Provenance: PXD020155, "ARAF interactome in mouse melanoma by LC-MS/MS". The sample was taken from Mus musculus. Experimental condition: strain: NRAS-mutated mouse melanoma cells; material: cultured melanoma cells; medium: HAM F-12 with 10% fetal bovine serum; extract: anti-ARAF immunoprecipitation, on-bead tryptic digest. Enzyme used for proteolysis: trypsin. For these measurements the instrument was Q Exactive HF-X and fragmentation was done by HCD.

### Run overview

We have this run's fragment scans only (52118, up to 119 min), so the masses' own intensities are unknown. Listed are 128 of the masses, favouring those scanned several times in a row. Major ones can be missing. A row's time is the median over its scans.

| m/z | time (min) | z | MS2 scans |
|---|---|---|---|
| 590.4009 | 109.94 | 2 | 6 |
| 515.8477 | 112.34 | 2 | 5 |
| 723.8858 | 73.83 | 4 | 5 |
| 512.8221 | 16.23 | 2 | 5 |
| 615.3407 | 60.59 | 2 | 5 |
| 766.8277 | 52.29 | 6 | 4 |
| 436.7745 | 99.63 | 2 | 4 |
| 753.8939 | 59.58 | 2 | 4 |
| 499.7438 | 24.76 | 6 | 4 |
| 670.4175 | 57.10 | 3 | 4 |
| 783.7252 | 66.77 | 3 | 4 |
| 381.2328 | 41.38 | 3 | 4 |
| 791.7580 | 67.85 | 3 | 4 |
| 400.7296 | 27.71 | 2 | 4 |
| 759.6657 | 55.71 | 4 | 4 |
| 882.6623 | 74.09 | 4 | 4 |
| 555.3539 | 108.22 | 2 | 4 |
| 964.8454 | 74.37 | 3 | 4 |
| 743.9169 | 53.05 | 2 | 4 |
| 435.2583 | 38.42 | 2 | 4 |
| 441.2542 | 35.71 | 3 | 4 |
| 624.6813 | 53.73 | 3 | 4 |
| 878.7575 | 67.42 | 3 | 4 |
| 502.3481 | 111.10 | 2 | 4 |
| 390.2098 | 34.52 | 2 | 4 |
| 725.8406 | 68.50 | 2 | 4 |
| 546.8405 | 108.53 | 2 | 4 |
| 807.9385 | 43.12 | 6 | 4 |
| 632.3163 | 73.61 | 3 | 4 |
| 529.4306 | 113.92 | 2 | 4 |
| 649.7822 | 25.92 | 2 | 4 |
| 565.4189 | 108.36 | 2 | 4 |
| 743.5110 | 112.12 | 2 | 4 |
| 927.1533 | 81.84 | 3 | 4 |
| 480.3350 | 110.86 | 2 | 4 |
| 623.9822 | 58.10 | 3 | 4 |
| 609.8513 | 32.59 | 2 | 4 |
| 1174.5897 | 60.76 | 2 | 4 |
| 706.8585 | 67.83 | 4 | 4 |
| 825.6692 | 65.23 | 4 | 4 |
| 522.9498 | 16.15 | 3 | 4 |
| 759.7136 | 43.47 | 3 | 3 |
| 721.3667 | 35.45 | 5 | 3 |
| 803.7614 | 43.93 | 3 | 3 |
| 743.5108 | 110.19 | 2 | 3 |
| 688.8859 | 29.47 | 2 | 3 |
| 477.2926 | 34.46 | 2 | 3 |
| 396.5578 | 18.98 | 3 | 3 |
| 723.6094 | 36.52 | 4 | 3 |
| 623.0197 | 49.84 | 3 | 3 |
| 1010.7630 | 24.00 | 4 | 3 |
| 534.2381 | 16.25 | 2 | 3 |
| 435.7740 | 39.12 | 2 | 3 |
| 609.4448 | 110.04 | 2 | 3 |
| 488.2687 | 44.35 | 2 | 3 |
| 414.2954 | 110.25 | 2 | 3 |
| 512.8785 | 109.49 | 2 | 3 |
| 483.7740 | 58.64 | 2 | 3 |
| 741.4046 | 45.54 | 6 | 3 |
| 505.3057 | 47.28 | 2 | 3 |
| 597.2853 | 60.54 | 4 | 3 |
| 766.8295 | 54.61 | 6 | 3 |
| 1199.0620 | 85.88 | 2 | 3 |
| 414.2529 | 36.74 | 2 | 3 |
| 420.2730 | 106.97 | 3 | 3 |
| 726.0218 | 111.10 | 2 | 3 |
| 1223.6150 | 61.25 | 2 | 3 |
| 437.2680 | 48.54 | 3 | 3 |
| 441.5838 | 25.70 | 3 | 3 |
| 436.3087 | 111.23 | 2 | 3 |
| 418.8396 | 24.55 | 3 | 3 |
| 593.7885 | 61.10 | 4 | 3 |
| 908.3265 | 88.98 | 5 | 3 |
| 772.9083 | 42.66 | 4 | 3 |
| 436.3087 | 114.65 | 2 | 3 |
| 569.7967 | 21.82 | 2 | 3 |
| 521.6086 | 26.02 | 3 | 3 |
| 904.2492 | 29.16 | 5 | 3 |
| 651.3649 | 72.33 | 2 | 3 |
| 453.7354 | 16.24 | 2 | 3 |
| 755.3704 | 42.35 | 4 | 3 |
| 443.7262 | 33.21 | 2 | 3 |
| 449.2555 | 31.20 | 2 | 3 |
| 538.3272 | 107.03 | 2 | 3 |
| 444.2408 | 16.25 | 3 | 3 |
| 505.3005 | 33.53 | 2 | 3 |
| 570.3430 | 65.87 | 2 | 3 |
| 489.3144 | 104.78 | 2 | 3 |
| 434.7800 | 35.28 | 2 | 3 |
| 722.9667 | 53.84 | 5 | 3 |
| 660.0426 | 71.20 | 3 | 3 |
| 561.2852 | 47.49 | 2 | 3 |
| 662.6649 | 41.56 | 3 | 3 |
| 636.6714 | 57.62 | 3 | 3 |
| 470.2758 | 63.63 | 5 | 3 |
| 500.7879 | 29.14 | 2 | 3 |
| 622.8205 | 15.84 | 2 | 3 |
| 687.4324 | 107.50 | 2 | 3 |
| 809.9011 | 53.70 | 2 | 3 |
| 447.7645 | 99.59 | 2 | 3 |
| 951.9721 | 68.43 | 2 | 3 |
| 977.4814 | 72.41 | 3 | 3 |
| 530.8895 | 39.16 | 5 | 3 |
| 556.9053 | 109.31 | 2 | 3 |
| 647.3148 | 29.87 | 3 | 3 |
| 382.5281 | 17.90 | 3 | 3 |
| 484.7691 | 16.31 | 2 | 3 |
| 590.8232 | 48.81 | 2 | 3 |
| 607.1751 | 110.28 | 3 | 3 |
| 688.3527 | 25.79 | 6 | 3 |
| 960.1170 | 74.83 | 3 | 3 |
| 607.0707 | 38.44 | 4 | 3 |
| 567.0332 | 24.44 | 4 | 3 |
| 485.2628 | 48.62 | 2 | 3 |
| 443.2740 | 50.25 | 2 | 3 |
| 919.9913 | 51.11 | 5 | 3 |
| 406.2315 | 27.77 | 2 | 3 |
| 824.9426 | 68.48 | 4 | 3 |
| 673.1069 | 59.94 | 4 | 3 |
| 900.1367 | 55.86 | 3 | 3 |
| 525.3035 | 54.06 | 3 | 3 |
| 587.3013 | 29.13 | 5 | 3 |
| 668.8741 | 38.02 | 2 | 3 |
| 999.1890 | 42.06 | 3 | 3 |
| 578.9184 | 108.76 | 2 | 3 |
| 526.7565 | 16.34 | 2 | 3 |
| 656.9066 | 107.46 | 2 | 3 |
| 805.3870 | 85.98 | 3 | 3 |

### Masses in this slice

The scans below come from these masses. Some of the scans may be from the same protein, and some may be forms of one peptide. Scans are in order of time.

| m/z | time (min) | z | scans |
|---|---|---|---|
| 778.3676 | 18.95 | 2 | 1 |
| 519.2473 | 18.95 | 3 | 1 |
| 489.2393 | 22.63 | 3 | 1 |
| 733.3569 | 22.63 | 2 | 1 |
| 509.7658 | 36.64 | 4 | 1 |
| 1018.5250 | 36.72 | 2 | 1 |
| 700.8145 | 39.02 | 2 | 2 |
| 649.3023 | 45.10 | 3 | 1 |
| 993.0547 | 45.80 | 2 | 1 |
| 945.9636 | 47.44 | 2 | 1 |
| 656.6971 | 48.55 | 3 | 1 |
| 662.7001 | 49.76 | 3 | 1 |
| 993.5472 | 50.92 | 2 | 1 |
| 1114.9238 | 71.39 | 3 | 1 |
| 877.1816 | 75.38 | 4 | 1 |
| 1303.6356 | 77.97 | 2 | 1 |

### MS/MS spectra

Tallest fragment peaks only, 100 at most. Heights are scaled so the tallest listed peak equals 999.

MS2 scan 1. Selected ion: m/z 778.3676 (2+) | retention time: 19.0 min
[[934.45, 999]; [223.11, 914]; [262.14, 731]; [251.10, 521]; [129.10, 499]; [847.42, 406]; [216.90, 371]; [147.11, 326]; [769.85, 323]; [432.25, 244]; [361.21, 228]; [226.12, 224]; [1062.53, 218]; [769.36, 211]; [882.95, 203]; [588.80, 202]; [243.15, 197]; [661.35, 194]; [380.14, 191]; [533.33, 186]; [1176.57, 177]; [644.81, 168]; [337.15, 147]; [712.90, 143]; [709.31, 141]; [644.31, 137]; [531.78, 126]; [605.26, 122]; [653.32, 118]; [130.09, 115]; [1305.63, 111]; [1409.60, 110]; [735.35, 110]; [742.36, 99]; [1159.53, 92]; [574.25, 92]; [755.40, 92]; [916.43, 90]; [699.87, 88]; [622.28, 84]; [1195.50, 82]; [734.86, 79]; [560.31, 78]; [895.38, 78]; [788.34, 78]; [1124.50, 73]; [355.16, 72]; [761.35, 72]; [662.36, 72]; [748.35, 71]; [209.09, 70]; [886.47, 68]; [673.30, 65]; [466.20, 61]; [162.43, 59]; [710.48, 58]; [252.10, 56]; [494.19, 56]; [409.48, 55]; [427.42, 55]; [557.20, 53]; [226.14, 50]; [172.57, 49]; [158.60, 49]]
Assignment: SYENKSGETQAVDK
Posterior probability: 99%
Protein: FMR1-interacting protein NUFIP2 (Nufip2, Q5F2E7)
Explained peaks:
147.11 y1
262.14 y2
361.21 y3
432.25 y4
560.31 y5
661.35 y6
847.42 y8
934.45 y9
1062.53 y10
531.78 y10++
588.80 y11++
1305.63 y12
653.32 y12++
734.86 y13++
251.10 b2
380.14 b3
494.19 b4
622.28 b5
709.31 b6
895.38 b8
129.10 y1-H2O
130.09 y1-NH3
916.43 y9-H2O
644.31 y12-H2O++
644.81 y12-NH3++
605.26 b5-NH3
223.11 a2
466.20 a4
769.36 precursor-H2O++
769.85 precursor-NH3++
243.15 internal NK

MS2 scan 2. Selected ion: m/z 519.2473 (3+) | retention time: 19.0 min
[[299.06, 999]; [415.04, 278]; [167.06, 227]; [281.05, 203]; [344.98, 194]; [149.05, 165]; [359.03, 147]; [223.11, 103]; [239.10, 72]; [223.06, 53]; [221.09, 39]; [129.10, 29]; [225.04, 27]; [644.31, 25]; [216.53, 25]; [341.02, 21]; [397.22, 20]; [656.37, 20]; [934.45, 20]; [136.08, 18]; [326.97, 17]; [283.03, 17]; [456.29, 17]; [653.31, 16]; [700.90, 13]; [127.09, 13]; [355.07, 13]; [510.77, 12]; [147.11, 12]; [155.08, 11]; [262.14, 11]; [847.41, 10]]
The same neutral mass as scan 1, in a different charge state and at about the same time. The peaks in common include scan 1's y1, y2, y8, y9 and y12++.
Assignment: SYENKSGETQAVDK
Posterior probability: 90%
Protein: FMR1-interacting protein NUFIP2 (Nufip2, Q5F2E7)
Explained peaks:
147.11 y1
262.14 y2
847.41 y8
934.45 y9
653.31 y12++
129.10 y1-H2O
223.11 a2
136.08 Y immonium

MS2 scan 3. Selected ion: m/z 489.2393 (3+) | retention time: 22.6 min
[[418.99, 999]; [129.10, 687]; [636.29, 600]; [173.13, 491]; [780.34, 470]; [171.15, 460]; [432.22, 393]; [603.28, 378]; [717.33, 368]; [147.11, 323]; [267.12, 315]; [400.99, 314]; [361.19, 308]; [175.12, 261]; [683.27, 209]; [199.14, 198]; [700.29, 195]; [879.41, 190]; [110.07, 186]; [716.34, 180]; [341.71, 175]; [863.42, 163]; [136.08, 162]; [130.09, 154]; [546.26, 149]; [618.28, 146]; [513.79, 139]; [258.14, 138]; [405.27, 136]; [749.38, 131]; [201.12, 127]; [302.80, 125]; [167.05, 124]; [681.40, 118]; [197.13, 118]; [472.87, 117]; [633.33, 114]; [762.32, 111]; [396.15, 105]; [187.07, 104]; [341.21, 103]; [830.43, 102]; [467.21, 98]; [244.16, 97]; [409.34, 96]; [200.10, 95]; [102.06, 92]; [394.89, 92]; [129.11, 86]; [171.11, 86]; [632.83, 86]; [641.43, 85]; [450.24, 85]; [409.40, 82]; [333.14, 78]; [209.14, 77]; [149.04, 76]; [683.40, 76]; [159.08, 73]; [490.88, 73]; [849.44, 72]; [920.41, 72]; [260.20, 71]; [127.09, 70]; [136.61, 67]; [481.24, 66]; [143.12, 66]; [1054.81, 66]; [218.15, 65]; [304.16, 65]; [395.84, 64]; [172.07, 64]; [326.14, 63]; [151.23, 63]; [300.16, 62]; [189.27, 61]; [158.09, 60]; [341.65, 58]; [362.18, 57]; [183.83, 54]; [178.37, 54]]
Assignment: KTGYGEINGNAGER
Posterior probability: 99%
Protein: FMR1-interacting protein NUFIP2 (Nufip2, Q5F2E7)
Explained peaks:
175.12 y1
304.16 y2
361.19 y3
432.22 y4
546.26 y5
603.28 y6
717.33 y7
450.24 b4
636.29 b6
749.38 b7
863.42 b8
158.09 y1-NH3
700.29 y7-NH3
618.28 b6-H2O
102.06 E immonium
129.11 R immonium
136.08 Y immonium

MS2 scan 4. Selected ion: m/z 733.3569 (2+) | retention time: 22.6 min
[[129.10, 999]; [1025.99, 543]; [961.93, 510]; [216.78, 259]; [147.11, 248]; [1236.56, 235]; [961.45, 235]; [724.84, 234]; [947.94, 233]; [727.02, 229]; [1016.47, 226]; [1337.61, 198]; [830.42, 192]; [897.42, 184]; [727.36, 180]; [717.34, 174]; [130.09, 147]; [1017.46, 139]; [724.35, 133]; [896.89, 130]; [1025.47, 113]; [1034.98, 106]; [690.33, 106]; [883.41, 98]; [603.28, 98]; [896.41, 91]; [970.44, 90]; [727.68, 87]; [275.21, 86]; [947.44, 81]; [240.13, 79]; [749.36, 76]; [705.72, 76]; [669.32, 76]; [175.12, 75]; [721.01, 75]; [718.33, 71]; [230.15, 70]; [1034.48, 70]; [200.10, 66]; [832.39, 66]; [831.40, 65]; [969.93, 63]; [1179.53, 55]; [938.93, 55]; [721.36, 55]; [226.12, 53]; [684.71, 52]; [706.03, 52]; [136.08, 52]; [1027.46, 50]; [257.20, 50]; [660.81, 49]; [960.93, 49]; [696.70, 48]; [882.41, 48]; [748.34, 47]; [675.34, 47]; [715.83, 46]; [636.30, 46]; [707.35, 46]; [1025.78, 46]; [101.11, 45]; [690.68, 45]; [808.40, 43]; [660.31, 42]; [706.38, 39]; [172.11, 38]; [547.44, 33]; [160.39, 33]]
Same neutral mass as scan 3, in a different charge state and at about the same time. The peaks in common include scan 3's b6, y1, y6 and y7.
Assignment: KTGYGEINGNAGER
Posterior probability: 99%
Protein: FMR1-interacting protein NUFIP2 (Nufip2, Q5F2E7)
Explained peaks:
175.12 y1
603.28 y6
717.34 y7
830.42 y8
1016.47 y10
1179.53 y11
1236.56 y12
1337.61 y13
669.32 y13++
230.15 b2
636.30 b6
1034.48 b10
660.31 y13-H2O++
1017.46 b10-NH3
101.11 a1
724.35 precursor-H2O++
724.84 precursor-NH3++
136.08 Y immonium
660.81 y13-H2O++ isotope

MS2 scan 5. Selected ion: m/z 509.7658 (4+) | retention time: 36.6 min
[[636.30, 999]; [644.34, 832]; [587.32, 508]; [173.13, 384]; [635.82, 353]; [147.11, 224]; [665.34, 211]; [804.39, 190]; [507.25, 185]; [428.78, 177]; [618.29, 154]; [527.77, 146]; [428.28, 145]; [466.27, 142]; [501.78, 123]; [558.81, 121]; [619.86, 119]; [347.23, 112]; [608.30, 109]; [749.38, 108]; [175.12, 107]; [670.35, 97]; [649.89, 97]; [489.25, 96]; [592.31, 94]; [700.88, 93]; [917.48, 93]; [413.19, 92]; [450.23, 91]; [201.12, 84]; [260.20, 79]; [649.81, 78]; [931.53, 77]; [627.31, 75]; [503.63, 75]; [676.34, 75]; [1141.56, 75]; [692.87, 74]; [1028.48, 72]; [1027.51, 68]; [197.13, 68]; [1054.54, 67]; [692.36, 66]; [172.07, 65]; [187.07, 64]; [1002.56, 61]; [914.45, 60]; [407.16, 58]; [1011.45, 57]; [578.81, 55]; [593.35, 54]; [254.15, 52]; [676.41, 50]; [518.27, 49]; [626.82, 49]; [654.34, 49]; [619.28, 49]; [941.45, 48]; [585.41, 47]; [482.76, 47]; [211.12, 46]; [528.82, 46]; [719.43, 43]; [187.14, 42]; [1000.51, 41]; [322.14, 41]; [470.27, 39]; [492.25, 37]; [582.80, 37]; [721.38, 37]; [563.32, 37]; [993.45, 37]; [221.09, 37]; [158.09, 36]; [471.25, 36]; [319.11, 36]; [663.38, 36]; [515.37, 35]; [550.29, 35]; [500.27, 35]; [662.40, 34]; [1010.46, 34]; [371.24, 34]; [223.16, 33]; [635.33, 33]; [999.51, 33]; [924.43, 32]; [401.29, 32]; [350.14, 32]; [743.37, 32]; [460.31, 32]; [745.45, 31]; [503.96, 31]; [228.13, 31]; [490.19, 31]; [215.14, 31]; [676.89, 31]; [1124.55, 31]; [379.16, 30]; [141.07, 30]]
Against scan 3, the neutral mass is about 570.34 Da heavier. Recurring here: that scan's b4, b6 and b7. Moved by the same mass: that scan's y1 to 745.45 (y6 here), y3 to 931.53 (y8 here), y4 to 1002.56 (y9 here).
Assignment: KTGYGEINGNAGEREISLK
Posterior probability: 99%
Protein: FMR1-interacting protein NUFIP2 (Nufip2, Q5F2E7)
Explained peaks:
147.11 y1
260.20 y2
347.23 y3
460.31 y4
745.45 y6
931.53 y8
466.27 y8++
1002.56 y9
501.78 y9++
558.81 y10++
587.32 y11++
644.34 y12++
700.88 y13++
450.23 b4
507.25 b5
636.30 b6
749.38 b7
550.29 y10-NH3++
578.81 y11-NH3++
635.33 y12-H2O++
635.82 y12-NH3++
692.36 y13-NH3++
489.25 b5-H2O
618.29 b6-H2O
619.28 b6-NH3
608.30 a6
172.07 internal NG
187.07 internal GE
221.09 internal GY
228.13 internal IN
322.14 internal TGY
350.14 internal YGE
379.16 internal TGYG
407.16 internal GYGE
692.87 y13-NH3++ isotope
Likely co-fragmented peptide: SIFQHIQSAQSQR (3+, m/z 510.60): y1 175.12, b2 201.12, y4 518.27, y6 676.34, y7 804.39, y8 917.48, y9 1054.54

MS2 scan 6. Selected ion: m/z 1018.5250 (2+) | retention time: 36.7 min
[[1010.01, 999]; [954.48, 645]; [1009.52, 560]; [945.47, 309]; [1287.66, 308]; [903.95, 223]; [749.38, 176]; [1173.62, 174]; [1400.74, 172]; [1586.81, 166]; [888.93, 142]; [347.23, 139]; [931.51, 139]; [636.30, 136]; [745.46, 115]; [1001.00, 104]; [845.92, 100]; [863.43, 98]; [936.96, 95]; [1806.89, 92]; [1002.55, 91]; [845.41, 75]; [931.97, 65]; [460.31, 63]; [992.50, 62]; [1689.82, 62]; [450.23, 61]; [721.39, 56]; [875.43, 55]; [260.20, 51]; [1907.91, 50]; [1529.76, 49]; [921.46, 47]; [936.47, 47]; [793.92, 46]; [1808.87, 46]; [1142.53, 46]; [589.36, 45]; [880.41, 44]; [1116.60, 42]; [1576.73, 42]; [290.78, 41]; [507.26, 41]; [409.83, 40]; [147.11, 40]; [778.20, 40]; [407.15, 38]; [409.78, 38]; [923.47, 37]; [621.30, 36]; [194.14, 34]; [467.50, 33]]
Same neutral mass as scan 5, at another charge and at about the same time. Shared peaks include that scan's b7, y1, y2, y3, y4, y6, y8 and y9.
Assignment: KTGYGEINGNAGEREISLK
Posterior probability: 99%
Protein: FMR1-interacting protein NUFIP2 (Nufip2, Q5F2E7)
Explained peaks:
147.11 y1
260.20 y2
347.23 y3
460.31 y4
589.36 y5
745.46 y6
931.51 y8
1002.55 y9
1116.60 y10
1173.62 y11
1287.66 y12
1400.74 y13
1586.81 y15
793.92 y15++
875.43 y16++
1806.89 y17
903.95 y17++
954.48 y18++
450.23 b4
507.26 b5
636.30 b6
749.38 b7
863.43 b8
1576.73 b15
1689.82 b16
845.41 b16++
888.93 b17++
945.47 b18++
880.41 b17-NH3++
936.47 b18-H2O++
936.96 b18-NH3++
721.39 a7
1009.52 precursor-H2O++
1010.01 precursor-NH3++
407.15 internal GYGE
845.92 b16++ isotope

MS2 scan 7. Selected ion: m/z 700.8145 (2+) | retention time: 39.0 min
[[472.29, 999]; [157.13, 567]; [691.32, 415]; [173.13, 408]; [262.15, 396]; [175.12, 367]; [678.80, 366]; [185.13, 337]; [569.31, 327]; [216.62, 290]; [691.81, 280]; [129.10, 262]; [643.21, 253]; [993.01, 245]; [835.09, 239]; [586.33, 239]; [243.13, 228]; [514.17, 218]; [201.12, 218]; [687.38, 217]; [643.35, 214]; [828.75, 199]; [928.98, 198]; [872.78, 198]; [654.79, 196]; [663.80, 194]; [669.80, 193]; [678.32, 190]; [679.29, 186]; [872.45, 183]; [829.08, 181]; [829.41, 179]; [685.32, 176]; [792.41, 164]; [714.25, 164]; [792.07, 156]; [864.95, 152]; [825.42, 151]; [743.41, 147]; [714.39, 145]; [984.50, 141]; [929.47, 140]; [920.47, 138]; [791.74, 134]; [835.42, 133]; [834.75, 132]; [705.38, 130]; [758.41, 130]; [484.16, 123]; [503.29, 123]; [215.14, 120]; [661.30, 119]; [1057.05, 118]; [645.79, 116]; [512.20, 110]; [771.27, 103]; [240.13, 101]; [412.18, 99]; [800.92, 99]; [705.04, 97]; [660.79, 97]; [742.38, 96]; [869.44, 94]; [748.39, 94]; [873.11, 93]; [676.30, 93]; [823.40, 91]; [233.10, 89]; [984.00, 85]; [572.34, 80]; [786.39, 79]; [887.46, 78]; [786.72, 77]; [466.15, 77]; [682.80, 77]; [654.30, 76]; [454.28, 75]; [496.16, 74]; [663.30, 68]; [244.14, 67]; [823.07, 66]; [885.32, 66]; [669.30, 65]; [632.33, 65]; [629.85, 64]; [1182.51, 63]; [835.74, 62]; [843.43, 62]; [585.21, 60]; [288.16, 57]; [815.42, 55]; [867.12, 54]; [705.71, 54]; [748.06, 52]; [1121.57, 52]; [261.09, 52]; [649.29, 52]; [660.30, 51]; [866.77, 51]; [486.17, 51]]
Assignment: SLSSDEATNPISR with an aluminium ion in place of three protons (+23.958 Da) (unlocalised)
Posterior probability: 90%
Protein: FMR1-interacting protein NUFIP2 (Nufip2, Q5F2E7)
Explained peaks:
175.12 y1
262.15 y2
472.29 y4
586.33 y5
687.38 y6
758.41 y7
887.46 y8
201.12 b2
288.16 b3
514.17 b5
643.21 b6
714.25 b7
244.14 y2-H2O
454.28 y4-H2O
569.31 y5-NH3
496.16 b5-H2O
173.13 a2
486.17 a5
691.81 precursor-H2O++

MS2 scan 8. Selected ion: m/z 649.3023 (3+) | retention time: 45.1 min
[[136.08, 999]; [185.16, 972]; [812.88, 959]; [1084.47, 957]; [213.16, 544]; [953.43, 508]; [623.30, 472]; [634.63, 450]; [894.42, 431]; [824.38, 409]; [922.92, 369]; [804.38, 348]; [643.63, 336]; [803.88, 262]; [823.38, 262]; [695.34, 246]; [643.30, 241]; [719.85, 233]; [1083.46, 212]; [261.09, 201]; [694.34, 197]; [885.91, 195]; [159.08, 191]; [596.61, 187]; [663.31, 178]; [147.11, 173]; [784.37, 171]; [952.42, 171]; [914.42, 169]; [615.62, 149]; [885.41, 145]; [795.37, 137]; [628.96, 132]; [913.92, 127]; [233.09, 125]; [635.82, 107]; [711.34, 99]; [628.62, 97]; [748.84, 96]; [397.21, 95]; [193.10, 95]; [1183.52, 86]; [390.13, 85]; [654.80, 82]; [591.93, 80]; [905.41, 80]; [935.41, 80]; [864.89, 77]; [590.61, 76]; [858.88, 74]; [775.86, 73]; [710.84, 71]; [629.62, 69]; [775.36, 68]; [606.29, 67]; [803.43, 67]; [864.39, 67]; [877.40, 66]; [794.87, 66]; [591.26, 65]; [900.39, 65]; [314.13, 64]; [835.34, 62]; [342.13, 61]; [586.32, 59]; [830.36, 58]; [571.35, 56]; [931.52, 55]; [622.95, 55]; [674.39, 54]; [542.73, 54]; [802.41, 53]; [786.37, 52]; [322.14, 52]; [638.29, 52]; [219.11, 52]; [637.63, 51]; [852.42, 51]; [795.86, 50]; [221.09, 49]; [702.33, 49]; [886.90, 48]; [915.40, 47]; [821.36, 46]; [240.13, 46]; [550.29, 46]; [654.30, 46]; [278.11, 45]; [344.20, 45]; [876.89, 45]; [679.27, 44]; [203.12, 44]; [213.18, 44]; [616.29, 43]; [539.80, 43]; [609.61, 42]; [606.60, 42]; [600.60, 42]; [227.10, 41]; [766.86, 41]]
Assignment: unidentified

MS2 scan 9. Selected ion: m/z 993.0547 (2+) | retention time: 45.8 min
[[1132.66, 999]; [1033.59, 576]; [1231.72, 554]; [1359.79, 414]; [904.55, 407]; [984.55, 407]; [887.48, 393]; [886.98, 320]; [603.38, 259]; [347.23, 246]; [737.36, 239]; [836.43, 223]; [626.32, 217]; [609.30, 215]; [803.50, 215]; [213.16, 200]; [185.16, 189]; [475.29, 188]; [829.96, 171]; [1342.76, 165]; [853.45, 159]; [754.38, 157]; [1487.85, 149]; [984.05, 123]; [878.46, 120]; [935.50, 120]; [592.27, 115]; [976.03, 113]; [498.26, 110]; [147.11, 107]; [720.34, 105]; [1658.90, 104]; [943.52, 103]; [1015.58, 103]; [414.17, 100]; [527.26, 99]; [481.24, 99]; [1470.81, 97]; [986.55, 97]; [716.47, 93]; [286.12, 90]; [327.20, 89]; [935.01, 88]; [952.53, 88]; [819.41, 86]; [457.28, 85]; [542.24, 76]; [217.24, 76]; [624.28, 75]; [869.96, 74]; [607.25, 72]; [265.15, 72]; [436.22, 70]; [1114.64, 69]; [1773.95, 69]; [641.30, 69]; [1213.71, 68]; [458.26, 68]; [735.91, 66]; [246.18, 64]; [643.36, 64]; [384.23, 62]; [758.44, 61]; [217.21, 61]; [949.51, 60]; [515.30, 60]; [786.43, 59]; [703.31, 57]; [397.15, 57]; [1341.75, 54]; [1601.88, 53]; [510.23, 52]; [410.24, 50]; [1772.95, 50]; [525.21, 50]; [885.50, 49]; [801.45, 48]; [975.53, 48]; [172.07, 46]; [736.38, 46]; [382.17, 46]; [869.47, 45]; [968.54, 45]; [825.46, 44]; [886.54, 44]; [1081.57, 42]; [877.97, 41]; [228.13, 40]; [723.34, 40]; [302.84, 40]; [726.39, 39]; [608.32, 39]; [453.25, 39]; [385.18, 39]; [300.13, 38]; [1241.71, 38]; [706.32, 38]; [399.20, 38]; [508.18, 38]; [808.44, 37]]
Assignment: VLNGNQQVVETSLKQTVK
Posterior probability: 99%
Protein: FMR1-interacting protein NUFIP2 (Nufip2, Q5F2E7)
Explained peaks:
147.11 y1
246.18 y2
347.23 y3
475.29 y4
603.38 y5
716.47 y6
803.50 y7
904.55 y8
1033.59 y9
1132.66 y10
1231.72 y11
1359.79 y12
1487.85 y13
1601.88 y14
801.45 y14++
1658.90 y15
829.96 y15++
1772.95 y16
886.98 y16++
943.52 y17++
213.16 b2
327.20 b3
384.23 b4
498.26 b5
626.32 b6
754.38 b7
853.45 b8
952.53 b9
1081.57 b10
457.28 y4-H2O
458.26 y4-NH3
886.54 y8-H2O
1015.58 y9-H2O
1114.64 y10-H2O
1213.71 y11-H2O
1342.76 y12-NH3
1470.81 y13-NH3
735.91 y13-NH3++
877.97 y16-H2O++
878.46 y16-NH3++
935.01 y17-NH3++
481.24 b5-NH3
608.32 b6-H2O
609.30 b6-NH3
736.38 b7-H2O
737.36 b7-NH3
836.43 b8-NH3
935.50 b9-NH3
185.16 a2
726.39 a7
825.46 a8
984.05 precursor-H2O++
984.55 precursor-NH3++
172.07 internal NG
228.13 internal LN
286.12 internal NGN
300.13 internal GNQ
399.20 internal LNGN
414.17 internal NGNQ
887.48 y16++ isotope
1773.95 y16 isotope

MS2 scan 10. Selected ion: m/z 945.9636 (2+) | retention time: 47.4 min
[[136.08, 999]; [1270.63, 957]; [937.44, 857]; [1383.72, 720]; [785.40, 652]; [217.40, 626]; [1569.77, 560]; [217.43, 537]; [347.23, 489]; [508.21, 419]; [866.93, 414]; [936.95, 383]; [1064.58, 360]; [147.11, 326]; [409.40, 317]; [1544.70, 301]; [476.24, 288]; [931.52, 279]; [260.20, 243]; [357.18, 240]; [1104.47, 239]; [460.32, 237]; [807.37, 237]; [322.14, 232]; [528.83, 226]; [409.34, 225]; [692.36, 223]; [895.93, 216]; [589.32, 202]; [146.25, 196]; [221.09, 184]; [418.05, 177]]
Assignment: TGYGEIN[Ammonia-loss]GNAGEREISLK
Posterior probability: 35%
Alternative assignments: TGYGEINGN[Ammonia-loss]AGEREISLK, probability 35%
Protein: FMR1-interacting protein NUFIP2 (Nufip2, Q5F2E7), if the peptide is right
Explained peaks (best match):
147.11 y1
260.20 y2
347.23 y3
460.32 y4
931.52 y8
1270.63 y12
1383.72 y13
692.36 y13++
1569.77 y15
785.40 y15++
866.93 y16++
322.14 b3
508.21 b5
1544.70 b15
807.37 b16-H2O++
936.95 precursor-H2O++
937.44 precursor-NH3++
221.09 internal GY
136.08 Y immonium

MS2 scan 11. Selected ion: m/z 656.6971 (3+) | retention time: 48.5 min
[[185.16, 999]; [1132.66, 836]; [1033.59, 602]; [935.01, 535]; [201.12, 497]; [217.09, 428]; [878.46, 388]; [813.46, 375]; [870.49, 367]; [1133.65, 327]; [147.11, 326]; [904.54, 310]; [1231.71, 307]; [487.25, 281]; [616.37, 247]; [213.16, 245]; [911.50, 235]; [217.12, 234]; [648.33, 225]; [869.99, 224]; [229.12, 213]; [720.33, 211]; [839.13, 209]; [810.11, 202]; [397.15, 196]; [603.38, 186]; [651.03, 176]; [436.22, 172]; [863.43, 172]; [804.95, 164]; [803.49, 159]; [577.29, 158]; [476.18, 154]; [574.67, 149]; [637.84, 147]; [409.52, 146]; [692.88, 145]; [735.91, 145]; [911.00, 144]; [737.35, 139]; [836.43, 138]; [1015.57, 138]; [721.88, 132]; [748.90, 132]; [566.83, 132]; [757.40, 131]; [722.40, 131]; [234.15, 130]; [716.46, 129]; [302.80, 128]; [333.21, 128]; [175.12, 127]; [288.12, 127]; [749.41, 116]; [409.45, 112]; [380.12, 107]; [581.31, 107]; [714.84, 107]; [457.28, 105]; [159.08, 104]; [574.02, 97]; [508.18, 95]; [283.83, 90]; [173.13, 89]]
Assignment: VLNGNQ[Ammonia-loss]QVVETSLKQTVK
Posterior probability: 25%
Alternative assignments: VLNGNQQ[Ammonia-loss]VVETSLKQTVK, probability 25%; VLN[Ammonia-loss]GNQQVVETSLKQTVK, probability 10%; VLNGN[Ammonia-loss]QQVVETSLKQTVK, probability 10%
Protein: FMR1-interacting protein NUFIP2 (Nufip2, Q5F2E7), if the peptide is right
Explained peaks (best match):
147.11 y1
603.38 y5
716.46 y6
803.49 y7
904.54 y8
1033.59 y9
1132.66 y10
566.83 y10++
1231.71 y11
616.37 y11++
735.91 y13++
878.46 y16++
935.01 y17++
213.16 b2
737.35 b7
836.43 b8
911.50 b17++
457.28 y4-H2O
1015.57 y9-H2O
720.33 b7-NH3
185.16 a2
651.03 precursor-NH3+++
173.13 internal SL-CO
201.12 internal SL
229.12 internal VE
397.15 internal NGNQ[Ammonia-loss]

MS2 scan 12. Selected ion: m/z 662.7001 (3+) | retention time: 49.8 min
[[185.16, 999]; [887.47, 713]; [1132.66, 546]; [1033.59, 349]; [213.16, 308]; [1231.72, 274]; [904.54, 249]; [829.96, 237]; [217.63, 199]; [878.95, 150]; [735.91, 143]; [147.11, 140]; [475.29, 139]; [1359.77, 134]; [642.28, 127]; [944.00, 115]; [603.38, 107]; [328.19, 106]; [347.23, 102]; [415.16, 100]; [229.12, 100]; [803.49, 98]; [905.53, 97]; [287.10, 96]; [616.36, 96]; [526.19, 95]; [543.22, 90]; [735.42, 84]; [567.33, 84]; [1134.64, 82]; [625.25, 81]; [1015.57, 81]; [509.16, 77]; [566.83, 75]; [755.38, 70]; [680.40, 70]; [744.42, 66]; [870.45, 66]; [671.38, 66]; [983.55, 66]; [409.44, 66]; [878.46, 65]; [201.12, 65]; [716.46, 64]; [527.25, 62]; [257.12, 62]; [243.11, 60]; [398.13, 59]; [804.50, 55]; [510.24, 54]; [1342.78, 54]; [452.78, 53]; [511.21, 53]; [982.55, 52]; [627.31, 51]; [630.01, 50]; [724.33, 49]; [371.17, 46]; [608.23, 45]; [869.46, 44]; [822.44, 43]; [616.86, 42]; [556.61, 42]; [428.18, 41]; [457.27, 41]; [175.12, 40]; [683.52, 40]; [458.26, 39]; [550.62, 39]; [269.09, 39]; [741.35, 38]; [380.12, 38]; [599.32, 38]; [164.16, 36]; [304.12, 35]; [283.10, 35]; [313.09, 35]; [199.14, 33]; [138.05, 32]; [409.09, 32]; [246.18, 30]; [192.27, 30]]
Relative to scan 9, this peptide measures about 0.98 Da heavier. The peaks in common include scan 9's y6, y7, y8, y9, y10, y11, y12 and y15++. Shifted by that mass, divided by the ion's charge: that scan's b3 to 328.19, b6 to 627.31, b7 to 755.38, y16++ to 887.47, y17++ to 944.00.
Assignment: VLN[Deamidated]GNQQVVETSLKQTVK
Posterior probability: 99%
Protein: FMR1-interacting protein NUFIP2 (Nufip2, Q5F2E7)
Explained peaks:
147.11 y1
246.18 y2
347.23 y3
475.29 y4
603.38 y5
716.46 y6
803.49 y7
904.54 y8
452.78 y8++
1033.59 y9
1132.66 y10
566.83 y10++
1231.72 y11
616.36 y11++
1359.77 y12
680.40 y12++
744.42 y13++
829.96 y15++
887.47 y16++
944.00 y17++
213.16 b2
328.19 b3
627.31 b6
755.38 b7
457.27 y4-H2O
458.26 y4-NH3
1015.57 y9-H2O
671.38 y12-H2O++
735.42 y13-H2O++
735.91 y13-NH3++
878.46 y16-H2O++
878.95 y16-NH3++
185.16 a2
599.32 a6
199.14 internal VV
201.12 internal SL
229.12 internal LN[Deamidated]
243.11 internal NQ
257.12 internal QQ
287.10 internal N[Deamidated]GN
415.16 internal N[Deamidated]GNQ
567.33 y10++ isotope

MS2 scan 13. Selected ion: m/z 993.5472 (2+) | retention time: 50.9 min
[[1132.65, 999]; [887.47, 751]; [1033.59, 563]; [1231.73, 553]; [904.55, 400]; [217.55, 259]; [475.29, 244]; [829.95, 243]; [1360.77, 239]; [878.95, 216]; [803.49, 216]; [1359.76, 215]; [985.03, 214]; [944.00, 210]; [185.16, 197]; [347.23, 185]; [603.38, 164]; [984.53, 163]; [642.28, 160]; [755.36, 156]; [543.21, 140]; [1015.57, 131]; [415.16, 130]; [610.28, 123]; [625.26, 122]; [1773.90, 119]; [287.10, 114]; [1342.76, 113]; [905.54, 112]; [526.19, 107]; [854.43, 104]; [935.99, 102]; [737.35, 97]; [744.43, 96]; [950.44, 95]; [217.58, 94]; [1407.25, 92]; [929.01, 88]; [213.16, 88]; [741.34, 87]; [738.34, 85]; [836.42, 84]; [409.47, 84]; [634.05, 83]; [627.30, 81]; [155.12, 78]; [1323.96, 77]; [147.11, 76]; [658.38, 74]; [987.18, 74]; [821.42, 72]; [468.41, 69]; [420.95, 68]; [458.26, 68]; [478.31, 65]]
Same neutral mass as scan 12, at another charge. The peaks in common include scan 12's y9, y10, y11, y12, y13++, y15++, y16++ and y17++.
Assignment: VLN[Deamidated]GNQQVVETSLKQTVK
Posterior probability: 98%
Protein: FMR1-interacting protein NUFIP2 (Nufip2, Q5F2E7)
Explained peaks:
147.11 y1
347.23 y3
475.29 y4
603.38 y5
803.49 y7
904.55 y8
1033.59 y9
1132.65 y10
1231.73 y11
1359.76 y12
744.43 y13++
829.95 y15++
887.47 y16++
944.00 y17++
213.16 b2
627.30 b6
755.36 b7
854.43 b8
458.26 y4-NH3
1015.57 y9-H2O
1342.76 y12-NH3
878.95 y16-NH3++
610.28 b6-NH3
737.35 b7-H2O
738.34 b7-NH3
836.42 b8-H2O
185.16 a2
984.53 precursor-H2O++
985.03 precursor-NH3++
287.10 internal N[Deamidated]GN
415.16 internal N[Deamidated]GNQ
1360.77 y12 isotope

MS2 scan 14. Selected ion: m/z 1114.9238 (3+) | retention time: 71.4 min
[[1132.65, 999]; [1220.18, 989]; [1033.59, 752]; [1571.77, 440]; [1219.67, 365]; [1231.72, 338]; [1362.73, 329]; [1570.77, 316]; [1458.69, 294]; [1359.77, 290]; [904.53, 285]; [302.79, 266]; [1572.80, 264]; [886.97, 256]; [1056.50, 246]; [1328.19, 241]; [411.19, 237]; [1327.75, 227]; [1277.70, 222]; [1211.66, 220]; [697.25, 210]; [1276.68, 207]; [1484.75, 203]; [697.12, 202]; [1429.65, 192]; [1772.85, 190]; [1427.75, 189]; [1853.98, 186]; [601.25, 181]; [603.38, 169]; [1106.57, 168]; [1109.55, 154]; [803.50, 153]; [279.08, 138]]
Relative to scan 9, the neutral mass is about 1357.65 Da heavier. Shared peaks include that scan's y5, y7, y8, y9, y10, y11, y12 and y16++.
Assignment: SLSSDEATNPISRVLNGNQQVVETSLKQTVK
Posterior probability: 90%
Protein: FMR1-interacting protein NUFIP2 (Nufip2, Q5F2E7)
Explained peaks:
603.38 y5
803.50 y7
904.53 y8
1033.59 y9
1132.65 y10
1231.72 y11
1359.77 y12
886.97 y16++
1219.67 y22++
1276.68 y23++
1362.73 y25++
1484.75 y27++
1570.77 b15
1056.50 b20++
601.25 b6-H2O
1220.18 y22++ isotope
1571.77 b15 isotope

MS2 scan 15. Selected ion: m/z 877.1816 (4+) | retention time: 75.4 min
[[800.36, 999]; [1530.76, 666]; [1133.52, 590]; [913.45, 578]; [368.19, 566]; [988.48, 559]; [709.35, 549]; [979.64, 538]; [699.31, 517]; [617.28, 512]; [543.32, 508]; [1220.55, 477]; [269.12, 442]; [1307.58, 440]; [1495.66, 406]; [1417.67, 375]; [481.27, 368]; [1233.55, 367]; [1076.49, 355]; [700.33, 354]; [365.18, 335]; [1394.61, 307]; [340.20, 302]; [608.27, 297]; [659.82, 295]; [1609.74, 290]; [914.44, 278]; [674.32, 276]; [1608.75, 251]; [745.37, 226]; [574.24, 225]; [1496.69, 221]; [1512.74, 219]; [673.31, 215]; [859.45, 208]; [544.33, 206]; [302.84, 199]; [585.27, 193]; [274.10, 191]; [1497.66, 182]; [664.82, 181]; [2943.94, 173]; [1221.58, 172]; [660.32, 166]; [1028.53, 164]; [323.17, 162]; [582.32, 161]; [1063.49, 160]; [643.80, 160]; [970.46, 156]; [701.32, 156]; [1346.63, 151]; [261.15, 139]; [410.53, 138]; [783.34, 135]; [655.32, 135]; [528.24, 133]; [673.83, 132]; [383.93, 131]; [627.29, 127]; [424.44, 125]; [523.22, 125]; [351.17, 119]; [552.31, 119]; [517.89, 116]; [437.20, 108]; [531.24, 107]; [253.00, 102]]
Assignment: SGETQAVDKTDTIAIPNGVITSSSGYITNGYMSK
Posterior probability: 99%
Protein: FMR1-interacting protein NUFIP2 (Nufip2, Q5F2E7)
Explained peaks:
365.18 y3
528.24 y4
585.27 y5
699.31 y6
800.36 y7
913.45 y8
1076.49 y9
1133.52 y10
1220.55 y11
1307.58 y12
1394.61 y13
1495.66 y14
1608.75 y15
988.48 y19++
274.10 b3
574.24 b6
673.31 b7
1233.55 b12
617.28 b12++
1346.63 b13
673.83 b13++
1417.67 b14
709.35 b14++
1530.76 b15
783.34 y7-NH3
608.27 b12-H2O++
664.82 b13-H2O++
700.33 b14-H2O++
1512.74 b15-H2O
269.12 internal PNG
368.19 internal PNGV
481.27 internal PNGVI
582.32 internal PNGVIT
1609.74 y15 isotope

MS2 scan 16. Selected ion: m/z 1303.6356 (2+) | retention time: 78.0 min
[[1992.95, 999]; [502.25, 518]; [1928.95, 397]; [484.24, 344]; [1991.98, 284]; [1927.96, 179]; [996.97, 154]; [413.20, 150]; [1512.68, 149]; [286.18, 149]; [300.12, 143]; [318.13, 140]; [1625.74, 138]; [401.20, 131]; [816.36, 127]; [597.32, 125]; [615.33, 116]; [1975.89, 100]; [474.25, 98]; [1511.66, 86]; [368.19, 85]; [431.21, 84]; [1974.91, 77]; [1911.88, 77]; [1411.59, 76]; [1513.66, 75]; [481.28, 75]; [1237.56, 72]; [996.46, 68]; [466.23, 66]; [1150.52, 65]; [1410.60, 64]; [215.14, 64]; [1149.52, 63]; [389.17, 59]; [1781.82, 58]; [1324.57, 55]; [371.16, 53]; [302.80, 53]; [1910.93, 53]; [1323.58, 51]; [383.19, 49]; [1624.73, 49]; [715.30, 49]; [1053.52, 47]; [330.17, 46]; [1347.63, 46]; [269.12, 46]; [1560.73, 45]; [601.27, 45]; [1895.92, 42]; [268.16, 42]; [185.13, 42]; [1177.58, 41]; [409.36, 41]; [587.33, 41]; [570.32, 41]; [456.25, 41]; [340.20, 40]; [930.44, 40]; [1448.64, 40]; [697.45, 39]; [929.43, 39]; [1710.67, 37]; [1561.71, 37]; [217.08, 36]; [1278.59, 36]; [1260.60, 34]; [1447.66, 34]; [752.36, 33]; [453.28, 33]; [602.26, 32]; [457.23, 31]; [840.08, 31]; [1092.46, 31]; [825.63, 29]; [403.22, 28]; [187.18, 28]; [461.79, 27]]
Assignment: TDTIAIPNGVITSSSGYITNGYM[Oxidation]SK
Posterior probability: 99%
Protein: FMR1-interacting protein NUFIP2 (Nufip2, Q5F2E7)
Explained peaks:
601.27 y5
715.30 y6
816.36 y7
929.43 y8
1149.52 y10
1323.58 y12
1410.60 y13
1511.66 y14
1624.73 y15
996.46 y19++
217.08 b2
318.13 b3
431.21 b4
502.25 b5
615.33 b6
1447.66 y14-CH4SO
1974.91 y19-NH3
300.12 b3-H2O
413.20 b4-H2O
484.24 b5-H2O
597.32 b6-H2O
403.22 a4
474.25 a5
587.33 a6
268.16 internal TIA-H2O
269.12 internal PNG
286.18 internal TIA
368.19 internal PNGV
401.20 internal DTIA
481.28 internal PNGVI
996.97 y19++ isotope
1150.52 y10 isotope
1411.59 y13 isotope

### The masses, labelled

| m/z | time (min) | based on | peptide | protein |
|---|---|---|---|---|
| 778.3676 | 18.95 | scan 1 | SYENKSGETQAVDK | Nufip2 |
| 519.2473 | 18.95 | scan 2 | SYENKSGETQAVDK | Nufip2 |
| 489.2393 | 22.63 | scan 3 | KTGYGEINGNAGER | Nufip2 |
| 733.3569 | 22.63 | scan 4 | KTGYGEINGNAGER | Nufip2 |
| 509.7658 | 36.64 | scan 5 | KTGYGEINGNAGEREISLK | Nufip2 |
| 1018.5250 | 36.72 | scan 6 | KTGYGEINGNAGEREISLK | Nufip2 |
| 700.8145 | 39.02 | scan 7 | SLSSDEATNPISR plus an aluminium ion in place of three protons (+23.958 Da), site not determined | Nufip2 |
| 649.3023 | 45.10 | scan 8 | no label | - |
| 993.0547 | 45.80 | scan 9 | VLNGNQQVVETSLKQTVK | Nufip2 |
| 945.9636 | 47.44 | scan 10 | TGYGEIN[Ammonia-loss]GNAGEREISLK (only a guess) | Nufip2, if the peptide is right |
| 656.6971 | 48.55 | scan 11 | VLNGNQ[Ammonia-loss]QVVETSLKQTVK (only a guess) | Nufip2, if the peptide is right |
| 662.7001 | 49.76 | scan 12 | VLN[Deamidated]GNQQVVETSLKQTVK | Nufip2 |
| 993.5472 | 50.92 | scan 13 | VLN[Deamidated]GNQQVVETSLKQTVK | Nufip2 |
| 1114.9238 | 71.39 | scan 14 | SLSSDEATNPISRVLNGNQQVVETSLKQTVK | Nufip2 |
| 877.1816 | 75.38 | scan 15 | SGETQAVDKTDTIAIPNGVITSSSGYITNGYMSK | Nufip2 |
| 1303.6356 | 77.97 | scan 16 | TDTIAIPNGVITSSSGYITNGYM[Oxidation]SK | Nufip2 |

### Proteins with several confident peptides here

- Scans 1, 2, 3, 4, 5, 6, 7, 9, 12, 13, 14, 15 and 16: 8 peptides of FMR1-interacting protein NUFIP2 (Nufip2, Q5F2E7). These scans cover residues 92-141 and 168-206 of its 692 residues. Scans 10 and 11 may belong here too.